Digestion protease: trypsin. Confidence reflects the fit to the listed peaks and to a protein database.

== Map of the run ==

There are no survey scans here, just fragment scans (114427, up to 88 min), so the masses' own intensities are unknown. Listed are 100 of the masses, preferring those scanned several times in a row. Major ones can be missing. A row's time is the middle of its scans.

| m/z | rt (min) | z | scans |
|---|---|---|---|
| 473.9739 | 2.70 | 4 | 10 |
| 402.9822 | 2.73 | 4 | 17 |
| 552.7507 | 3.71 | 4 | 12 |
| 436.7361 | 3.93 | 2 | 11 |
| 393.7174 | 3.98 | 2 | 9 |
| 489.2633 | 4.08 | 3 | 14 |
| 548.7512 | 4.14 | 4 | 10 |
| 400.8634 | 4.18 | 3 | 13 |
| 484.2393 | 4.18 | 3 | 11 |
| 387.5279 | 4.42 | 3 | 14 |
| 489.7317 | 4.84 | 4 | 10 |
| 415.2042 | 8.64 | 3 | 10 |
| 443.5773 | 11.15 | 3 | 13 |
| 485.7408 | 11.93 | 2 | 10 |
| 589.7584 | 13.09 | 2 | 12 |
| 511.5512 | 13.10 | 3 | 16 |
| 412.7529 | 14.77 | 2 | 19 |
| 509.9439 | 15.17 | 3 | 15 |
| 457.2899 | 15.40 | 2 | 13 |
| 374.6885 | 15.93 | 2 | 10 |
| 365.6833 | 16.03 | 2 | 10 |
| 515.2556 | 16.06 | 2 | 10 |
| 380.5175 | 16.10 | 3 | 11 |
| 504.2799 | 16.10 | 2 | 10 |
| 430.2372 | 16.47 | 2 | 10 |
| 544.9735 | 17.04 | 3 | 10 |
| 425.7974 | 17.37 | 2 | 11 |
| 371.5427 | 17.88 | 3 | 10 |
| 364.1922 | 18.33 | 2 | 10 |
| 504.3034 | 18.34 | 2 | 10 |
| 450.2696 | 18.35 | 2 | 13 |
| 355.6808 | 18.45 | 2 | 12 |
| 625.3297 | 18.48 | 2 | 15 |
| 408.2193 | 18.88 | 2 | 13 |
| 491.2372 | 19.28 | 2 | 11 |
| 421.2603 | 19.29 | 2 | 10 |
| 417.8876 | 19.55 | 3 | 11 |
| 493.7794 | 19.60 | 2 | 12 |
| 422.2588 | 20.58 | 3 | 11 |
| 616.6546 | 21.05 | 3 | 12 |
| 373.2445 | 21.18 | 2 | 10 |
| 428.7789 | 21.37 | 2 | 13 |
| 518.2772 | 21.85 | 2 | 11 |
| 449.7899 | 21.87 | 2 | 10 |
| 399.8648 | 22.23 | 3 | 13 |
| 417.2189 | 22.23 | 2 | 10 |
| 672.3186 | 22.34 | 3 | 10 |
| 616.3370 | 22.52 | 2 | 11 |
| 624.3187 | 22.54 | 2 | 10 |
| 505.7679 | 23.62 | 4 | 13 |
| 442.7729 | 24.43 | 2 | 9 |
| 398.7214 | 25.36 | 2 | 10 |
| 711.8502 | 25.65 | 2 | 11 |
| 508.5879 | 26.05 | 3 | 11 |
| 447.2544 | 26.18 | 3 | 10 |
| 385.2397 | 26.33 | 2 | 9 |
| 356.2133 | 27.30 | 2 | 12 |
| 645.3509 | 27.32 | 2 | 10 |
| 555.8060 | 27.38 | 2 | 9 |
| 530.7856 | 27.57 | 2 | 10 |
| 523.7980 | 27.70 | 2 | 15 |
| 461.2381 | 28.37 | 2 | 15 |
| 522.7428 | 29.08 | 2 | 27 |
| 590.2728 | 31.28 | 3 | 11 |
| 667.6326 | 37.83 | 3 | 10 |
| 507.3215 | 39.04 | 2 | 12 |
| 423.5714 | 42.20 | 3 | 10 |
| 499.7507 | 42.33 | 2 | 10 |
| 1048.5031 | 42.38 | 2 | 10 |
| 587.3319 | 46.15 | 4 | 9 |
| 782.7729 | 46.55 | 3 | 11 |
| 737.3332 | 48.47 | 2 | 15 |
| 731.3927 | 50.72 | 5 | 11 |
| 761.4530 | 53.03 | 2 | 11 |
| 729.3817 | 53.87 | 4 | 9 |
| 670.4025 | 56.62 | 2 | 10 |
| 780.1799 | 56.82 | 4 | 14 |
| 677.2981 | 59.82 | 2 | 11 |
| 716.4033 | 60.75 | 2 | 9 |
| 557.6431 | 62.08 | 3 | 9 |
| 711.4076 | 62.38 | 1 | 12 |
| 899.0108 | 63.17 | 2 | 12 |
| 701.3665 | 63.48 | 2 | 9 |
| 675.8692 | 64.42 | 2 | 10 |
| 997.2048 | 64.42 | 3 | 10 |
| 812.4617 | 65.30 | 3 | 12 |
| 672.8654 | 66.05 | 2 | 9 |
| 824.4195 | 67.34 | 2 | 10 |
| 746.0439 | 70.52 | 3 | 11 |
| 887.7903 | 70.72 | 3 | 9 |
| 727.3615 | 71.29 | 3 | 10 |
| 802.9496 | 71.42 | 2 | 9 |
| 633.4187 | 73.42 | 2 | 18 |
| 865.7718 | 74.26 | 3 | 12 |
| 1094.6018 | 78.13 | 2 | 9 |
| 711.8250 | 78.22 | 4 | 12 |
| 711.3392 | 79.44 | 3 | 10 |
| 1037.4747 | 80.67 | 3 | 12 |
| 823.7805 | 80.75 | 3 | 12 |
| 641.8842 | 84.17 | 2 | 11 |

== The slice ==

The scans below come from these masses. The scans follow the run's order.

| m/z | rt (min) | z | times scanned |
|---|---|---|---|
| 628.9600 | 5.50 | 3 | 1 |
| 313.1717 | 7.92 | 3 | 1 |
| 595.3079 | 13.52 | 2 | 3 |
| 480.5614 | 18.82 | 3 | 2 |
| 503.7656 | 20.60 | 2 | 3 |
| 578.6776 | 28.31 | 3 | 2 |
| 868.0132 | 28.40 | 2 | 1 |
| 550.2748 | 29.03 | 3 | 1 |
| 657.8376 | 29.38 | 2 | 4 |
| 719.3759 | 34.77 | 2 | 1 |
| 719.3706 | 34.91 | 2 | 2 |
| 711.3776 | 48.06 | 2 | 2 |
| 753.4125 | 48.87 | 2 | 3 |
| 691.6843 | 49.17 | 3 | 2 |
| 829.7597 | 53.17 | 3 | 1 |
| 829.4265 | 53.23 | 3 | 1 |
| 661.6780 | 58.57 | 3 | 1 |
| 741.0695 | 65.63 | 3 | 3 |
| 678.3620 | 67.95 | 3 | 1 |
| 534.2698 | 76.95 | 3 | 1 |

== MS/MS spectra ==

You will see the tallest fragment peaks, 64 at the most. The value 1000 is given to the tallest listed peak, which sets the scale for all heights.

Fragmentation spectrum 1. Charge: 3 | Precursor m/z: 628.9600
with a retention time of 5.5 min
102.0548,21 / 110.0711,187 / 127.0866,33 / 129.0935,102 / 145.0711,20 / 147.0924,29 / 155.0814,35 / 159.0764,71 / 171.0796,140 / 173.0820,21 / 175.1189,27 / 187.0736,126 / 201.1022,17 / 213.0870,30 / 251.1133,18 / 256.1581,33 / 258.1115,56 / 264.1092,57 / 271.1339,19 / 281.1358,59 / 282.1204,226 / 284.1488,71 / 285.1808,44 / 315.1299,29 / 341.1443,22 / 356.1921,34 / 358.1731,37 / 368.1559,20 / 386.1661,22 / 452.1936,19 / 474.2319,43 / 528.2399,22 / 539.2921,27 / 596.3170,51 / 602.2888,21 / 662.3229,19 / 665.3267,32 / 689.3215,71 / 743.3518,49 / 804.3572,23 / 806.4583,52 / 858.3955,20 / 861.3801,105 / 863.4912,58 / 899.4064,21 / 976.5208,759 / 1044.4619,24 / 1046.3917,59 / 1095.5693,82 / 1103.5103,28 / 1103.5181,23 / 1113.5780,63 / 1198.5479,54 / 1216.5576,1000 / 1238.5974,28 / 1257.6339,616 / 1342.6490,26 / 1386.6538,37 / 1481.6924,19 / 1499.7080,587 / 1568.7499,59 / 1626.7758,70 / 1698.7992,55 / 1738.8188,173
Shortlist:
1) GEAGAP(ox)GIP(ox)GGKGDSGAP(ox)GER | medium
Peak identities:
175.12 → y1
474.23 → y4
602.29 → y6
689.32 → y7
804.36 → y8
861.38 → y9
1103.51 → y12
1216.56 → y13
665.33 → y14^2
1386.65 → y15
1499.71 → y16
1698.80 → y19
187.07 → b2
258.11 → b3
315.13 → b4
386.17 → b5
528.24 → y5-NH3
1198.55 → y13-H2O
1481.69 → y16-H2O
368.16 → b5-H2O
159.08 → a2
358.17 → a5
356.19 → int P(ox)GGK
102.05 → immonium E

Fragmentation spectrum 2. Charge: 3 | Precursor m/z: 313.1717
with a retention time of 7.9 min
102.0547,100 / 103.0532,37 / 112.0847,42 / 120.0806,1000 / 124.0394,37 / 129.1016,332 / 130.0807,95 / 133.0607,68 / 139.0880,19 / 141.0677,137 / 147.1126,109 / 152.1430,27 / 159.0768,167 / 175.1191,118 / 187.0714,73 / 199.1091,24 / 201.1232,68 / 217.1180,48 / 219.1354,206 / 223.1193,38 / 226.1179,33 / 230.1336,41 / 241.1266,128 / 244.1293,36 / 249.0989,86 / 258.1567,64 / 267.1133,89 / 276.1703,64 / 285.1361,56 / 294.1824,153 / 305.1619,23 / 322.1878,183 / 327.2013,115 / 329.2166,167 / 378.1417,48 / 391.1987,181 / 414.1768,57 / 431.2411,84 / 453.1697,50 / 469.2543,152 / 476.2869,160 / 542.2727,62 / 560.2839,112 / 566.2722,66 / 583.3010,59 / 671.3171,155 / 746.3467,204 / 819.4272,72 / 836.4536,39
Shortlist:
1) TRPNFFR | high
Peak identities:
175.12 → y1
322.19 → y2
583.30 → y4
836.45 → y6
258.16 → b2
469.25 → b4
305.16 → y2-NH3
566.27 → y4-NH3
819.43 → y6-NH3
241.13 → b2-NH3
120.08 → immonium F

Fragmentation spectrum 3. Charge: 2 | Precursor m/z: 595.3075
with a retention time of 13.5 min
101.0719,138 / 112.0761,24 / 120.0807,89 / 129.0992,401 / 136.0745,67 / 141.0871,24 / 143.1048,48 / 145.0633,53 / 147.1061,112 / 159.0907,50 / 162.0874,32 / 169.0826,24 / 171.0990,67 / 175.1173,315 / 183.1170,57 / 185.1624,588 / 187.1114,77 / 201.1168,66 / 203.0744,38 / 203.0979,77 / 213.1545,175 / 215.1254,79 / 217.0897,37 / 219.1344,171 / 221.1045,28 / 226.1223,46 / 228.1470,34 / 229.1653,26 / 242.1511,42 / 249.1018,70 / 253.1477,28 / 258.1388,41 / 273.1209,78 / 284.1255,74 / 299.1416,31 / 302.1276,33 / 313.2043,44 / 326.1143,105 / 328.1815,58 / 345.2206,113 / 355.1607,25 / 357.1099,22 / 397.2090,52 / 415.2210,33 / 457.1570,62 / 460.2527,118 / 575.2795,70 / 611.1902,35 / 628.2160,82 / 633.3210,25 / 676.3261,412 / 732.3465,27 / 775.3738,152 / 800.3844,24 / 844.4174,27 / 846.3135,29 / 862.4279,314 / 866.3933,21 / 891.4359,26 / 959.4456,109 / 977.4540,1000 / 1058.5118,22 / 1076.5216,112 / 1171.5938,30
Shortlist:
1) LVDSVTDDAVR | high
Peak identities:
175.12 → y1
345.22 → y3
460.25 → y4
575.28 → y5
676.33 → y6
862.43 → y8
977.45 → y9
1076.52 → y10
328.18 → b3
415.22 → b4
844.42 → y8-H2O
959.45 → y9-H2O
1058.51 → y10-H2O
397.21 → b4-H2O
185.16 → a2

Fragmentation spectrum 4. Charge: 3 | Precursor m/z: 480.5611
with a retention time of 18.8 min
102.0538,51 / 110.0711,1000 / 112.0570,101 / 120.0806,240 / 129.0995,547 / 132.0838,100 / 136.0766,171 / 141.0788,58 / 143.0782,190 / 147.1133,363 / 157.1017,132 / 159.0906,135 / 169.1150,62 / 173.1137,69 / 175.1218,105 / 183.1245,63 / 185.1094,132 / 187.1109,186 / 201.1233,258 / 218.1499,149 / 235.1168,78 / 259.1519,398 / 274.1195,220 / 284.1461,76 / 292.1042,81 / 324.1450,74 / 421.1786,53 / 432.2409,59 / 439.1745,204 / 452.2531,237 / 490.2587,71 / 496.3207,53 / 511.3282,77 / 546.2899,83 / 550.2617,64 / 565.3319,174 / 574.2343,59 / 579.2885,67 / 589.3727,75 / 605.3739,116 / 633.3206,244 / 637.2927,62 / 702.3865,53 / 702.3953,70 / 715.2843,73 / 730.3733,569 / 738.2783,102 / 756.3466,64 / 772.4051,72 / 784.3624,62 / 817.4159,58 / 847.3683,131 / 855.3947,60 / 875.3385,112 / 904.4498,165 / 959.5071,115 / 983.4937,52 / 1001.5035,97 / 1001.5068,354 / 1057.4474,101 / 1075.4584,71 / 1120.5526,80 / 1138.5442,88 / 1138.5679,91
Shortlist:
1) DWHPSDHISFAK | high
Peak identities:
147.11 → y1
218.15 → y2
452.25 → y4
565.33 → y5
702.40 → y6
817.42 → y7
904.45 → y8
1001.50 → y9
1138.57 → y10
439.17 → b3
738.28 → b6
875.34 → b7
1075.46 → b9
201.12 → y2-NH3
983.49 → y9-H2O
1120.55 → y10-H2O
1057.45 → b9-H2O
274.12 → a2
235.12 → int HP
324.15 → int WH
550.26 → int PSDHI
637.29 → int PSDHIS
110.07 → immonium H
120.08 → immonium F
159.09 → immonium W

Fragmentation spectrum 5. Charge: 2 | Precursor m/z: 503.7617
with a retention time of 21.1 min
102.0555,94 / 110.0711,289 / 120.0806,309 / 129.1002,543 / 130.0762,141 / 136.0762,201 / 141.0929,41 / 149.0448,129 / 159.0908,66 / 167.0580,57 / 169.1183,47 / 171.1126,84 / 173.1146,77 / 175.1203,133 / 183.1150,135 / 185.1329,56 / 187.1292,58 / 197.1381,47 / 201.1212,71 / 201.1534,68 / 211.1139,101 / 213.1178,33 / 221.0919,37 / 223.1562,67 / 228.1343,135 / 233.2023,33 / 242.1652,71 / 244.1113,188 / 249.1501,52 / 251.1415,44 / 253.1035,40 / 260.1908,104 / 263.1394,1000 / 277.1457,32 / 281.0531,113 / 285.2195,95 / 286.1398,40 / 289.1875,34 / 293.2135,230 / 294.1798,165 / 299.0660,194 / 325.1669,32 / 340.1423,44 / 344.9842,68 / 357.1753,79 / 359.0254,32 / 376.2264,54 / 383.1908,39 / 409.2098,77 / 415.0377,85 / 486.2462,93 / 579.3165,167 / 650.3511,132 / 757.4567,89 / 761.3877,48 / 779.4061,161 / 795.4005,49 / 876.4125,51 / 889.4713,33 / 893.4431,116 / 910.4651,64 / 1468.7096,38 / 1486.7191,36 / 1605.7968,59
Shortlist:
1) LNEAGIDFK | high
Peak identities:
294.18 → y2
409.21 → y3
579.32 → y5
650.35 → y6
779.41 → y7
893.44 → y8
228.13 → b2
357.18 → b3
761.39 → y7-H2O
876.41 → y8-NH3
286.14 → int GID
102.06 → immonium E
120.08 → immonium F

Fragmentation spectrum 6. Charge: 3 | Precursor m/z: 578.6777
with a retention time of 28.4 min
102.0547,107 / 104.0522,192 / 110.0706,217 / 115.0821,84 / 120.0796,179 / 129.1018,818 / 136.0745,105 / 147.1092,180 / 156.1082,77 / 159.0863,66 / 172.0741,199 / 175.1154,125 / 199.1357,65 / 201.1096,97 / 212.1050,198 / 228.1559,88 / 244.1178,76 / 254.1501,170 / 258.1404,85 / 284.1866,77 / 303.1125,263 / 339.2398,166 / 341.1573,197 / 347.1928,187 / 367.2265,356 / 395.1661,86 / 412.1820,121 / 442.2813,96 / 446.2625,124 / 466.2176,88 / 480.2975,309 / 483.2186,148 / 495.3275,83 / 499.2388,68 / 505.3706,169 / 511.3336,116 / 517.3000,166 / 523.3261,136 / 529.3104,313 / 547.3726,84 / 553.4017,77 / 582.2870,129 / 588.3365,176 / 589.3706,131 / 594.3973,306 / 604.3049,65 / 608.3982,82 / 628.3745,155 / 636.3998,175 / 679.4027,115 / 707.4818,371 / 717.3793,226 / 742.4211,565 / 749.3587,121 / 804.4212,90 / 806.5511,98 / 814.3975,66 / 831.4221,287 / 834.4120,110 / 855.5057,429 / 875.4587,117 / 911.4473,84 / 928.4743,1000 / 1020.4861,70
Shortlist:
1) VKPVGIIVPNEAAVAEK | high
Peak identities:
347.19 → y3
446.26 → y4
517.30 → y5
588.34 → y6
717.38 → y7
831.42 → y8
928.47 → y9
594.40 → b6
707.48 → b7
806.55 → b8
129.10 → y1-H2O
814.40 → y8-NH3
911.45 → y9-NH3
254.15 → int PVG
412.18 → int PNEA
483.22 → int PNEAA
582.29 → int PNEAAV
102.05 → immonium E

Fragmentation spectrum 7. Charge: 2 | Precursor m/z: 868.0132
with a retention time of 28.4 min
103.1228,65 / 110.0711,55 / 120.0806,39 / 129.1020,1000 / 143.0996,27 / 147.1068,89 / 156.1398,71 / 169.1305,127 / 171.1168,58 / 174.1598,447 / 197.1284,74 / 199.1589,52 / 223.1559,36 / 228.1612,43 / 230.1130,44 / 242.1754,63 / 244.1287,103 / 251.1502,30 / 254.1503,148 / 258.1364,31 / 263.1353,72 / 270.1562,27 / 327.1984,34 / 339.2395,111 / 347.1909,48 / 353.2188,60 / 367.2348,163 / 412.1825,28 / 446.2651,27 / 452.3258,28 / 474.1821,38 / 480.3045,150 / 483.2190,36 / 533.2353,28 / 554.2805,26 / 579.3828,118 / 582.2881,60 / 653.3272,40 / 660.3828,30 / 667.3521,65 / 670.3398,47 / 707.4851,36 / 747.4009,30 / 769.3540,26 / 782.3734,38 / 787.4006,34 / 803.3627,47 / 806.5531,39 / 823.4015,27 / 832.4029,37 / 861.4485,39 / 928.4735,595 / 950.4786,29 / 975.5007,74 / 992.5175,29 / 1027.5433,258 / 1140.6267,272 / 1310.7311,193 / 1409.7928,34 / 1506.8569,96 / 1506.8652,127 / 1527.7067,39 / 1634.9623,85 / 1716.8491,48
Shortlist:
1) VKPVGIIVPNEAAVAEK at M+1 | high
Peak identities:
347.19 → y3
446.27 → y4
928.47 → y9
1027.54 → y10
1140.63 → y11
1310.73 → y13
1409.79 → y14
1506.86 → y15
1634.96 → y16
707.49 → b7
806.55 → b8
129.10 → y1-H2O
254.15 → int PVG
367.23 → int PVGI
412.18 → int PNEA
483.22 → int PNEAA
582.29 → int PNEAAV

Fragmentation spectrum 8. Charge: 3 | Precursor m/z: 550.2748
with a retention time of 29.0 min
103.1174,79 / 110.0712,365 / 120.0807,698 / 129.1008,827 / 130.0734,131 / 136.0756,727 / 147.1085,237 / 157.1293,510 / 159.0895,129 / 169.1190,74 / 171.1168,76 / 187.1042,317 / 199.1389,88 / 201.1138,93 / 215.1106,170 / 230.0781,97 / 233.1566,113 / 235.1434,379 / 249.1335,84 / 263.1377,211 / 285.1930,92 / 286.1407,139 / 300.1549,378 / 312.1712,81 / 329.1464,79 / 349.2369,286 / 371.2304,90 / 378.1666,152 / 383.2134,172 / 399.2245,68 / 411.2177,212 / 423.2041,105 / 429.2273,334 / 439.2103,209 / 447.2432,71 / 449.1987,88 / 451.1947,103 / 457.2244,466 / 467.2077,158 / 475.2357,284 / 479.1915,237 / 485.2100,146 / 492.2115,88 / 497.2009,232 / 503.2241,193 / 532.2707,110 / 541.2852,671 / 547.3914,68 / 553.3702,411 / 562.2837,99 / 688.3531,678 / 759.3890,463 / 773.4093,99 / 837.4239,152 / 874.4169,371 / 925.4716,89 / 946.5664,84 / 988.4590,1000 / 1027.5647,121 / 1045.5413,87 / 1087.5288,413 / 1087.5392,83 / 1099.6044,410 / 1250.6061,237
Shortlist: no reliable match

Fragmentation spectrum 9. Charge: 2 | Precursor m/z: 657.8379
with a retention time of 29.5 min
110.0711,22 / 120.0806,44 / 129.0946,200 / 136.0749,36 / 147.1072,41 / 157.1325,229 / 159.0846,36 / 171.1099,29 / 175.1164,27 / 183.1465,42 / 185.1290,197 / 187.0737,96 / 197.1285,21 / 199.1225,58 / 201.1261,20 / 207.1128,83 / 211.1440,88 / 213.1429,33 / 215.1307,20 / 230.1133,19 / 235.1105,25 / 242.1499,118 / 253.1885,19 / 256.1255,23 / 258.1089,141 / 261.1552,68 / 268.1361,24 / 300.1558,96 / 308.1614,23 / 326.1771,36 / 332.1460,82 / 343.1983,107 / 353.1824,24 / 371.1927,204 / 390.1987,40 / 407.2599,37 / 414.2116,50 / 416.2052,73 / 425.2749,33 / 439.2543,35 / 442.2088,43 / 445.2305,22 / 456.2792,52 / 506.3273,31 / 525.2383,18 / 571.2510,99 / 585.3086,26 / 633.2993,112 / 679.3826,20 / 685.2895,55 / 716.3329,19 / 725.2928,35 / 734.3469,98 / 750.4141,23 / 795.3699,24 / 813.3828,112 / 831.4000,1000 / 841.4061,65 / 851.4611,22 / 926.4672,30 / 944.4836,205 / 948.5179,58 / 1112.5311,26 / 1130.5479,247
Shortlist:
1) LAGELPTGWENK | high
Peak identities:
261.16 → y2
390.20 → y3
633.30 → y5
734.35 → y6
831.40 → y7
416.21 → y7^2
944.48 → y8
1130.55 → y10
185.13 → b2
242.15 → b3
371.19 → b4
716.33 → y6-H2O
813.38 → y7-H2O
926.47 → y8-H2O
1112.53 → y10-H2O
353.18 → b4-H2O
157.13 → a2
343.20 → a4
211.14 → int LP
258.11 → int AGE
300.16 → int GEL
442.21 → int PTGW
571.25 → int PTGWE
685.29 → int PTGWEN

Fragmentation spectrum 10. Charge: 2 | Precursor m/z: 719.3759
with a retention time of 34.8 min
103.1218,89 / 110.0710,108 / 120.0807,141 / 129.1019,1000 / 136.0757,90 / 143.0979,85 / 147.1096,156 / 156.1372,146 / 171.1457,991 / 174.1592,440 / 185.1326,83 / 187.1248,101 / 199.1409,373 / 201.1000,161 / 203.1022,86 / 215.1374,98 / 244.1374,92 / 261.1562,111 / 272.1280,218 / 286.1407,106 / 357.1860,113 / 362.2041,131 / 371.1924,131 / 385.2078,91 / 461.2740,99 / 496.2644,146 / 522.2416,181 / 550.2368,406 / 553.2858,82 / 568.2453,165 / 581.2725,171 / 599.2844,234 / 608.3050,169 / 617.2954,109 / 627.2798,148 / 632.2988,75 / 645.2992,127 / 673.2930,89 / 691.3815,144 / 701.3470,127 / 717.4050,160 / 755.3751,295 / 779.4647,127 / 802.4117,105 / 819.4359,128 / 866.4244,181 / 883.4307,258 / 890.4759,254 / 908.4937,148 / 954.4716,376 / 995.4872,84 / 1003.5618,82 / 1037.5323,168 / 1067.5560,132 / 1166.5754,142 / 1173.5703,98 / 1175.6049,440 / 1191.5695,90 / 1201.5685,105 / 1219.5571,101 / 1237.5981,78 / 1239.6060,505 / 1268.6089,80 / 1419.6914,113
Shortlist:
1) VVGDLAQFM(ox)VTNK | high
Peak identities:
261.16 → y2
362.20 → y3
461.27 → y4
608.31 → y5
755.38 → y6
883.43 → y7
954.47 → y8
1067.56 → y9
1239.61 → y11
199.14 → b2
371.19 → b4
129.10 → y1-H2O
691.38 → y6-CH4SO
819.44 → y7-CH4SO
890.48 → y8-CH4SO
1003.56 → y9-CH4SO
1175.60 → y11-CH4SO
286.14 → int GDL
385.21 → int VGDL
522.24 → int QFM(ox)V
120.08 → immonium F

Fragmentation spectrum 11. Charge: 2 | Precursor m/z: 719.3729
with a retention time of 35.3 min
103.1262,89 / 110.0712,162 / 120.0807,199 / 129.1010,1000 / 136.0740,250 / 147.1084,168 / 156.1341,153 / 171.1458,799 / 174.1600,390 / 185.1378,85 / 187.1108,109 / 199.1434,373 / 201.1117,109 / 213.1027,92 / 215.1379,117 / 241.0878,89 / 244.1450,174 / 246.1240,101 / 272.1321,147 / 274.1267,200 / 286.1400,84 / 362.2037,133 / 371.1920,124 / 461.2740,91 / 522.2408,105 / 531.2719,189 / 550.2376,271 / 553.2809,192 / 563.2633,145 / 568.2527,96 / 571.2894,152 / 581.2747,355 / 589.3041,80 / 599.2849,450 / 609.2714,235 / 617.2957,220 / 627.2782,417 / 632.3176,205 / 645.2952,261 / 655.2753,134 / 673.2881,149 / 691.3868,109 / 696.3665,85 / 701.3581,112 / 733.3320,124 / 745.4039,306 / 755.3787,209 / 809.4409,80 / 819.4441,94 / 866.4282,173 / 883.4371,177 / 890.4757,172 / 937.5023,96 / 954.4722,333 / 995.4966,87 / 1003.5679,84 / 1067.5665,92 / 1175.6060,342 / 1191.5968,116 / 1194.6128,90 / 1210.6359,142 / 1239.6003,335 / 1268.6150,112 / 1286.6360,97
Same precursor as scan 10. The peaks in common include that scan's b4, y3, y4, y6, y7, y8, y9 and y11.
Shortlist:
1) VVGDLAQFM(ox)VTNK | high
Peak identities:
362.20 → y3
461.27 → y4
755.38 → y6
883.44 → y7
954.47 → y8
1067.57 → y9
1239.60 → y11
199.14 → b2
371.19 → b4
129.10 → y1-H2O
890.48 → y8-CH4SO
1175.61 → y11-CH4SO
171.15 → a2
286.14 → int GDL
522.24 → int QFM(ox)V
120.08 → immonium F

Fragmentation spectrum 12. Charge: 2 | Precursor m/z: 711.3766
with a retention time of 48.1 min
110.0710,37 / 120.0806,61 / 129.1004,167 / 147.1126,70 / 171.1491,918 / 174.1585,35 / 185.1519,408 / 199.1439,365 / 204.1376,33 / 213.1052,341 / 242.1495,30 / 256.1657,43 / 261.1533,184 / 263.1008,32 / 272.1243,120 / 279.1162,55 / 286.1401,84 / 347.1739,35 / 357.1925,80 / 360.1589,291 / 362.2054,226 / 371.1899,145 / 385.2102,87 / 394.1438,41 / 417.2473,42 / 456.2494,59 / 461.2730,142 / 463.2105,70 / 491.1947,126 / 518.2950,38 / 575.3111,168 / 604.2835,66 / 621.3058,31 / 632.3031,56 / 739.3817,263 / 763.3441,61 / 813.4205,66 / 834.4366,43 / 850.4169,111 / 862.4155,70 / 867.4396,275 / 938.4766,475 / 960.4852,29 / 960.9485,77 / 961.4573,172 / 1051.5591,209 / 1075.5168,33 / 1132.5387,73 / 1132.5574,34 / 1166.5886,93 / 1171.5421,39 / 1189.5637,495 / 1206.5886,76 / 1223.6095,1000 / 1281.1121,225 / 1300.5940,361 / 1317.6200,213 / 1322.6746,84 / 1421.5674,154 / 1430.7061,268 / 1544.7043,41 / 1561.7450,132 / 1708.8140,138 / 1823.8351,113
Relative to scan 11, the neutral mass is about 15.99 Da lighter. Recurring here: that scan's b2, b4, y3 and y4. Moved by the same mass: that scan's y6 to 739.38, y7 to 867.44, y8 to 938.48, y9 to 1051.56, y11 to 1223.61.
Shortlist:
1) VVGDLAQFMVTNK | high
Peak identities:
147.11 → y1
261.15 → y2
362.21 → y3
461.27 → y4
739.38 → y6
867.44 → y7
938.48 → y8
1051.56 → y9
1166.59 → y10
1223.61 → y11
1322.67 → y12
199.14 → b2
256.17 → b3
371.19 → b4
850.42 → y7-NH3
1206.59 → y11-NH3
813.42 → b8-NH3
171.15 → a2
272.12 → int VGD
279.12 → int FM
286.14 → int GDL
347.17 → int AQF
385.21 → int VGDL
120.08 → immonium F
Likely also present: VIPDFMLQGGDFTHGTGVGGK (3+, m/z 711.69): y5 417.25, y6 518.30, y7 575.31, y10 960.49, y11 1075.52, y12 1132.54, y13 1189.56, y14 1317.62, y15 1430.71, y16 1561.75, y17 1708.81, y18 1823.84

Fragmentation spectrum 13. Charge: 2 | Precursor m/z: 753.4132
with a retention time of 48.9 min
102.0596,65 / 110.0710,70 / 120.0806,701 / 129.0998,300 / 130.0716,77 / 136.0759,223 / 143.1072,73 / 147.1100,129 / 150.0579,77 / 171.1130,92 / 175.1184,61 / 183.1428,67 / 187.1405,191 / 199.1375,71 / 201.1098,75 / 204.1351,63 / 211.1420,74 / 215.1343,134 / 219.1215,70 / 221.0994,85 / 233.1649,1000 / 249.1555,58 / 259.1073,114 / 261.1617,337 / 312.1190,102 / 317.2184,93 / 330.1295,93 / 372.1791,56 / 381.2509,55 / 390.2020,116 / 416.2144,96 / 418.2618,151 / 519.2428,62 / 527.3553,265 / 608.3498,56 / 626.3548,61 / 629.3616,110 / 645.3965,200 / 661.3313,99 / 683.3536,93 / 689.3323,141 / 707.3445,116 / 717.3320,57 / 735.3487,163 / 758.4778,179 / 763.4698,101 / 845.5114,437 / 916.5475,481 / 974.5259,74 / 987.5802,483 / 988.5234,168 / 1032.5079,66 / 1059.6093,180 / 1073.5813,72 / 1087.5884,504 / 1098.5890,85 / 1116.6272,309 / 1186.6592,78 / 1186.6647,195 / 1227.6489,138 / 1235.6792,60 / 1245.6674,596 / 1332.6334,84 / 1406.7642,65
Shortlist:
1) FIEEAASLNLTGLK | high
Peak identities:
147.11 → y1
317.22 → y3
418.26 → y4
645.40 → y6
758.48 → y7
845.51 → y8
916.55 → y9
987.58 → y10
1116.63 → y11
1245.67 → y12
261.16 → b2
390.20 → b3
519.24 → b4
661.33 → b6
1227.65 → y12-H2O
233.16 → a2
171.11 → int GL
312.12 → int EEA-H2O
330.13 → int EEA
372.18 → int IEE
120.08 → immonium F

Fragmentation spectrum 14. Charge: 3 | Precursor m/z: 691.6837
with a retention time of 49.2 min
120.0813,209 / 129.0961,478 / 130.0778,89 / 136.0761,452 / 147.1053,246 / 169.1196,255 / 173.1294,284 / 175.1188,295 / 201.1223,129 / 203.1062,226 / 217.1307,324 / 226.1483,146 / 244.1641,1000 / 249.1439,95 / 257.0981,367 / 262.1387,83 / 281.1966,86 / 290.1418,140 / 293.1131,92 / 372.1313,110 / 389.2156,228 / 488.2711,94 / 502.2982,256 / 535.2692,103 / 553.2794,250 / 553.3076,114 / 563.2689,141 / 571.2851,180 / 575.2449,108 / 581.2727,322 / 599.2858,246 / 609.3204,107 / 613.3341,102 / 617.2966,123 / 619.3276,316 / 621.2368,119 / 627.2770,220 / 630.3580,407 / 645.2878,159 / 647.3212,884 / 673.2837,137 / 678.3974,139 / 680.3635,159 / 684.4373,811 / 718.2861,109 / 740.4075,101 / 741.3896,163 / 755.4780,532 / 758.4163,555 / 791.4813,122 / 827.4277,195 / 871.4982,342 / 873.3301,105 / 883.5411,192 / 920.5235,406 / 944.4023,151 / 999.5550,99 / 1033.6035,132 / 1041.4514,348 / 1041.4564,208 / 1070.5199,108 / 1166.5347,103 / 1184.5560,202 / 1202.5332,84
Shortlist:
1) IMVGSNLDDEQLQQIVDR | fairly high
Peak identities:
175.12 → y1
290.14 → y2
389.22 → y3
502.30 → y4
630.36 → y5
758.42 → y6
871.50 → y7
999.56 → y8
1202.53 → b11
613.33 → y5-NH3
740.41 → y6-H2O
741.39 → y6-NH3
Likely also present: KGPAPLNLEIPAYEFDGDK (3+, m/z 692.02): y2 262.14, b7 678.40, b8 791.48, b9 920.52, y8 944.40, b10 1033.60, y9 1041.45

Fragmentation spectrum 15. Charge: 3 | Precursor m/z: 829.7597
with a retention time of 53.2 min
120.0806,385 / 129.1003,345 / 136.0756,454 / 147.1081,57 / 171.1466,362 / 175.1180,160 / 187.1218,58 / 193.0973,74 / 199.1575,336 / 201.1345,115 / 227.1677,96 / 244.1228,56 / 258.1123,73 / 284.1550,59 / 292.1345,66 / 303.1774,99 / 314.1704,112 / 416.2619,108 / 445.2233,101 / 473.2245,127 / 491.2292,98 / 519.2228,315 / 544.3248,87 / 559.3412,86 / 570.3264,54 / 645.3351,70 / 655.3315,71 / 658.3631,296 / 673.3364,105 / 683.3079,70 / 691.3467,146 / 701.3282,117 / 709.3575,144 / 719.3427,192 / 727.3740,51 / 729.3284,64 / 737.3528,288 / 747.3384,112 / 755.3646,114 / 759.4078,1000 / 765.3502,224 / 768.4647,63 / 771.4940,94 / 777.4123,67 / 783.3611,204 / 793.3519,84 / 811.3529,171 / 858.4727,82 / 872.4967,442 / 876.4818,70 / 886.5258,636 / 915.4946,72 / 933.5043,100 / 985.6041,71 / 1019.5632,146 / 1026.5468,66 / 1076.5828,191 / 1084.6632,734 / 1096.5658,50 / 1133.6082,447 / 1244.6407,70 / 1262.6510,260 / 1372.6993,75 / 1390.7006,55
Shortlist:
1) LLGTTAGYVGYQEGGFLTNQLQR at M+1 | high
Peak identities:
175.12 → y1
303.18 → y2
416.26 → y3
544.32 → y4
658.36 → y5
759.41 → y6
872.50 → y7
1019.56 → y8
1076.58 → y9
1133.61 → y10
1262.65 → y11
1390.70 → y12
777.41 → b8
876.48 → b9
933.50 → b10
1096.57 → b11
1244.64 → y11-H2O
1372.70 → y12-H2O
858.47 → b9-H2O
915.49 → b10-H2O
120.08 → immonium F
136.08 → immonium Y

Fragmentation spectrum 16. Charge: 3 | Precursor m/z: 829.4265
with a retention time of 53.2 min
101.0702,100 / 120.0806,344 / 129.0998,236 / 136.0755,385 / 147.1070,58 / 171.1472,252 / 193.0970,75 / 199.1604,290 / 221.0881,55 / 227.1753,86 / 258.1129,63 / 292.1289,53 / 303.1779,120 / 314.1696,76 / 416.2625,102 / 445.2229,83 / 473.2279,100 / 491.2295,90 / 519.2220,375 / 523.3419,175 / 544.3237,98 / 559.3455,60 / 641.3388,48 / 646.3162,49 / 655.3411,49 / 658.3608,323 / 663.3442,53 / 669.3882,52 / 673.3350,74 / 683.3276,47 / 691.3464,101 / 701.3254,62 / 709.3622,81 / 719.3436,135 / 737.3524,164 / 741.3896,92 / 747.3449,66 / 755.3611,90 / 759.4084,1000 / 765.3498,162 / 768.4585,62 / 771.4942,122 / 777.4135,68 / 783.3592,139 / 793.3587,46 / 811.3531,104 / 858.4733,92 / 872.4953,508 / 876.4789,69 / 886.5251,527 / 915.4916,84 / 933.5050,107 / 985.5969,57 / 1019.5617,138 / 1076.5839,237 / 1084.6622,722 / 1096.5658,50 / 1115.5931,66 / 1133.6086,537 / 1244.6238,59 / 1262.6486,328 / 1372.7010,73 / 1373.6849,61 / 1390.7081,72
Shortlist:
1) LLGTTAGYVGYQEGGFLTNQLQR | high
Peak identities:
303.18 → y2
416.26 → y3
544.32 → y4
658.36 → y5
759.41 → y6
872.50 → y7
1019.56 → y8
1076.58 → y9
1133.61 → y10
1262.65 → y11
1390.71 → y12
227.18 → b2
777.41 → b8
876.48 → b9
933.51 → b10
1096.57 → b11
641.34 → y5-NH3
1115.59 → y10-H2O
1372.70 → y12-H2O
1373.68 → y12-NH3
858.47 → b9-H2O
915.49 → b10-H2O
292.13 → int YQ
101.07 → immonium Q
120.08 → immonium F
136.08 → immonium Y

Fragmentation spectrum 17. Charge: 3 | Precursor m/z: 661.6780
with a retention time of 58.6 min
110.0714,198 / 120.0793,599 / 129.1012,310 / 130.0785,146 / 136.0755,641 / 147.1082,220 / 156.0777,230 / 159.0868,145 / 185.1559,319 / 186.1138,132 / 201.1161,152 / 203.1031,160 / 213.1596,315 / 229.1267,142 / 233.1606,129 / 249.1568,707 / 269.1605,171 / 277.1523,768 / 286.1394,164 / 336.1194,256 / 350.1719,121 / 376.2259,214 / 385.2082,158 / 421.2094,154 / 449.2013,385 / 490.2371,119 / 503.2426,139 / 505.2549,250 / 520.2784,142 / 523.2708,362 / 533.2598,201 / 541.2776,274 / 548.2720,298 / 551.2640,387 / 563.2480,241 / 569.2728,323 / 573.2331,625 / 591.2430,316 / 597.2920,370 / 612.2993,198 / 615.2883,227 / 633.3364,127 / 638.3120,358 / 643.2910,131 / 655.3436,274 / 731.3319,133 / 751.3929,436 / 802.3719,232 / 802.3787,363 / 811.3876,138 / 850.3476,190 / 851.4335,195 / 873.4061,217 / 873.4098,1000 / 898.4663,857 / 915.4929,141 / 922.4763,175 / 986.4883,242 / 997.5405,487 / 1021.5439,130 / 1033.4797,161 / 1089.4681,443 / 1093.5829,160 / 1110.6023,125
Shortlist:
1) NFKDPEAAIVFINDYVK | fairly high
Peak identities:
638.31 → y5
751.39 → y6
898.47 → y7
997.54 → y8
1110.60 → y9
731.33 → b6
802.37 → b7
873.41 → b8
986.49 → b9
129.10 → y1-H2O
1093.58 → y9-NH3
385.21 → int EAAI
120.08 → immonium F
136.08 → immonium Y

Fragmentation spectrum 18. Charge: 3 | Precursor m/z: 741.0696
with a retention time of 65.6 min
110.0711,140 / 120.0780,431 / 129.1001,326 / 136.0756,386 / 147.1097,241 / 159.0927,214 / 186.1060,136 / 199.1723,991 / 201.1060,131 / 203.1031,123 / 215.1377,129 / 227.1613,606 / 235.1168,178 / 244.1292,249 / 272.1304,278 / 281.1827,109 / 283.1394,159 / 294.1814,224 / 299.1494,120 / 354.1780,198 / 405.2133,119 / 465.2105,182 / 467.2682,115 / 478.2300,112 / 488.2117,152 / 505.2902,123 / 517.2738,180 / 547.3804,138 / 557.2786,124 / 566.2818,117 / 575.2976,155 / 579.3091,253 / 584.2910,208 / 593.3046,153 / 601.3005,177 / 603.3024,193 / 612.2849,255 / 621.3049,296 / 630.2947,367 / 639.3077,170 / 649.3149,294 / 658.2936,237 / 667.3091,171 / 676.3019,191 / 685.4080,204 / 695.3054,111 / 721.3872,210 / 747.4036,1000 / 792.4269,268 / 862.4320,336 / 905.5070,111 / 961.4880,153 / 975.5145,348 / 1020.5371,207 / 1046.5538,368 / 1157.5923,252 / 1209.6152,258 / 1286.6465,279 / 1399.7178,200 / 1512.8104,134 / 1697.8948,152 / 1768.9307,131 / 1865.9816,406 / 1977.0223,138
Shortlist:
1) LLEPANALIEHDLAAAGVEFK | high
Peak identities:
294.18 → y2
579.31 → y5
721.39 → y7
792.43 → y8
905.51 → y9
1020.54 → y10
1157.59 → y11
1286.65 → y12
1399.72 → y13
1512.81 → y14
1697.89 → y16
1768.93 → y17
1865.98 → y18
405.21 → y3-H2O
1977.02 → y19-H2O
283.14 → int PAN
354.18 → int PANA
110.07 → immonium H
120.08 → immonium F

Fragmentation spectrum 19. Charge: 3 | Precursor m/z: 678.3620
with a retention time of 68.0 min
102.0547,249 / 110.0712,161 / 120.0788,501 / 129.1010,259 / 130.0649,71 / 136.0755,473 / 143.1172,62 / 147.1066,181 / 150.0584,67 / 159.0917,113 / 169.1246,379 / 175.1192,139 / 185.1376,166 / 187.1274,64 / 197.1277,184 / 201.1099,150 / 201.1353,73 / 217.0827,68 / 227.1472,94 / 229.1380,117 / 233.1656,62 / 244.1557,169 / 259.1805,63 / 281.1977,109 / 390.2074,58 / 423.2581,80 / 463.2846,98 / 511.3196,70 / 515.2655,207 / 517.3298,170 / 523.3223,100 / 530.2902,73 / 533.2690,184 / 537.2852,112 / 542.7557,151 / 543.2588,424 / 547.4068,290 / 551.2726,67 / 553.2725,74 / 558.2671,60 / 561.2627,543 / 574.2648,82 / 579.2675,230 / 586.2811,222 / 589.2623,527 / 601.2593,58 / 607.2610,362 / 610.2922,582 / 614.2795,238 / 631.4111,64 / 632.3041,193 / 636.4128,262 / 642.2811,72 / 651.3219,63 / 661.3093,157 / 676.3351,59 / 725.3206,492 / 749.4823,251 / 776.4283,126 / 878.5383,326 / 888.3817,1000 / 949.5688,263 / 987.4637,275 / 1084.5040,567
Shortlist:
1) APALGLLLEAPVYDGYNTR | high
Peak identities:
175.12 → y1
390.21 → y3
553.27 → y4
610.29 → y5
725.32 → y6
888.38 → y7
1084.50 → y9
542.76 → y9^2
523.32 → b6
636.41 → b7
749.48 → b8
878.54 → b9
949.57 → b10
102.05 → immonium E
136.08 → immonium Y

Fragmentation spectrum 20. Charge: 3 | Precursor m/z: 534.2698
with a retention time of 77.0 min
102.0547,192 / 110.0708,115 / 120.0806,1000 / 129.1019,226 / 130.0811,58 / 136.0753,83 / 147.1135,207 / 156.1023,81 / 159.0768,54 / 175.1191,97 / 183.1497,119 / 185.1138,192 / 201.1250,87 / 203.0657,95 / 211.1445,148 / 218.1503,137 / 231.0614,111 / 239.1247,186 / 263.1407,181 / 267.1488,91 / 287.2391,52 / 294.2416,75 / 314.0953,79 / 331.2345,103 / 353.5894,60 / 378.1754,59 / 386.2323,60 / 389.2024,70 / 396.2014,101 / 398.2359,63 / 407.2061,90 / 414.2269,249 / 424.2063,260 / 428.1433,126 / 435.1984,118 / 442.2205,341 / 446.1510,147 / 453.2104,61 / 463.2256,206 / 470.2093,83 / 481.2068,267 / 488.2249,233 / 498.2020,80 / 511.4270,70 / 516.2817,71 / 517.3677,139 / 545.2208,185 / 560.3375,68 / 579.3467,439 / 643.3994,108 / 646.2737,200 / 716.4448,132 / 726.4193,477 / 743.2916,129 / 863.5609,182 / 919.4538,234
Shortlist:
1) DDTNVSEIFFTLAK at M+1 | high
Peak identities:
147.11 → y1
218.15 → y2
331.23 → y3
579.35 → y5
726.42 → y6
231.06 → b2
446.15 → b4
545.22 → b5
129.10 → y1-H2O
201.13 → y2-NH3
314.10 → b3-H2O
428.14 → b4-H2O
743.29 → b7-H2O
203.07 → a2
102.05 → immonium E
120.08 → immonium F

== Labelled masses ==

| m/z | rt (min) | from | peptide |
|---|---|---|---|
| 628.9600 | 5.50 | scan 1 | GEAGAP(ox)GIP(ox)GGKGDSGAP(ox)GER (uncertain) |
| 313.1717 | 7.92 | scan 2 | TRPNFFR |
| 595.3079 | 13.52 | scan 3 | LVDSVTDDAVR |
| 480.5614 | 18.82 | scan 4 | DWHPSDHISFAK |
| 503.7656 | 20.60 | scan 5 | LNEAGIDFK |
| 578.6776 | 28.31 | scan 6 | VKPVGIIVPNEAAVAEK |
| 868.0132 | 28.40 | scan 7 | VKPVGIIVPNEAAVAEK at M+1 |
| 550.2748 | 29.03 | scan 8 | unlabelled |
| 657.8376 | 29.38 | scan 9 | LAGELPTGWENK |
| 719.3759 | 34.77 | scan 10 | VVGDLAQFM(ox)VTNK |
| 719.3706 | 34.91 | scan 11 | VVGDLAQFM(ox)VTNK |
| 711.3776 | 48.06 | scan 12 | VVGDLAQFMVTNK |
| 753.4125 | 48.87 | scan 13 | FIEEAASLNLTGLK |
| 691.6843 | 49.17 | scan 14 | IMVGSNLDDEQLQQIVDR |
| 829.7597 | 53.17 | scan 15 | LLGTTAGYVGYQEGGFLTNQLQR at M+1 |
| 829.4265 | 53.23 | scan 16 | LLGTTAGYVGYQEGGFLTNQLQR |
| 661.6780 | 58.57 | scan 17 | NFKDPEAAIVFINDYVK |
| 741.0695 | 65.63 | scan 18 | LLEPANALIEHDLAAAGVEFK |
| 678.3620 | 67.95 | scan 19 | APALGLLLEAPVYDGYNTR |
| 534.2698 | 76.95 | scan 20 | DDTNVSEIFFTLAK at M+1 |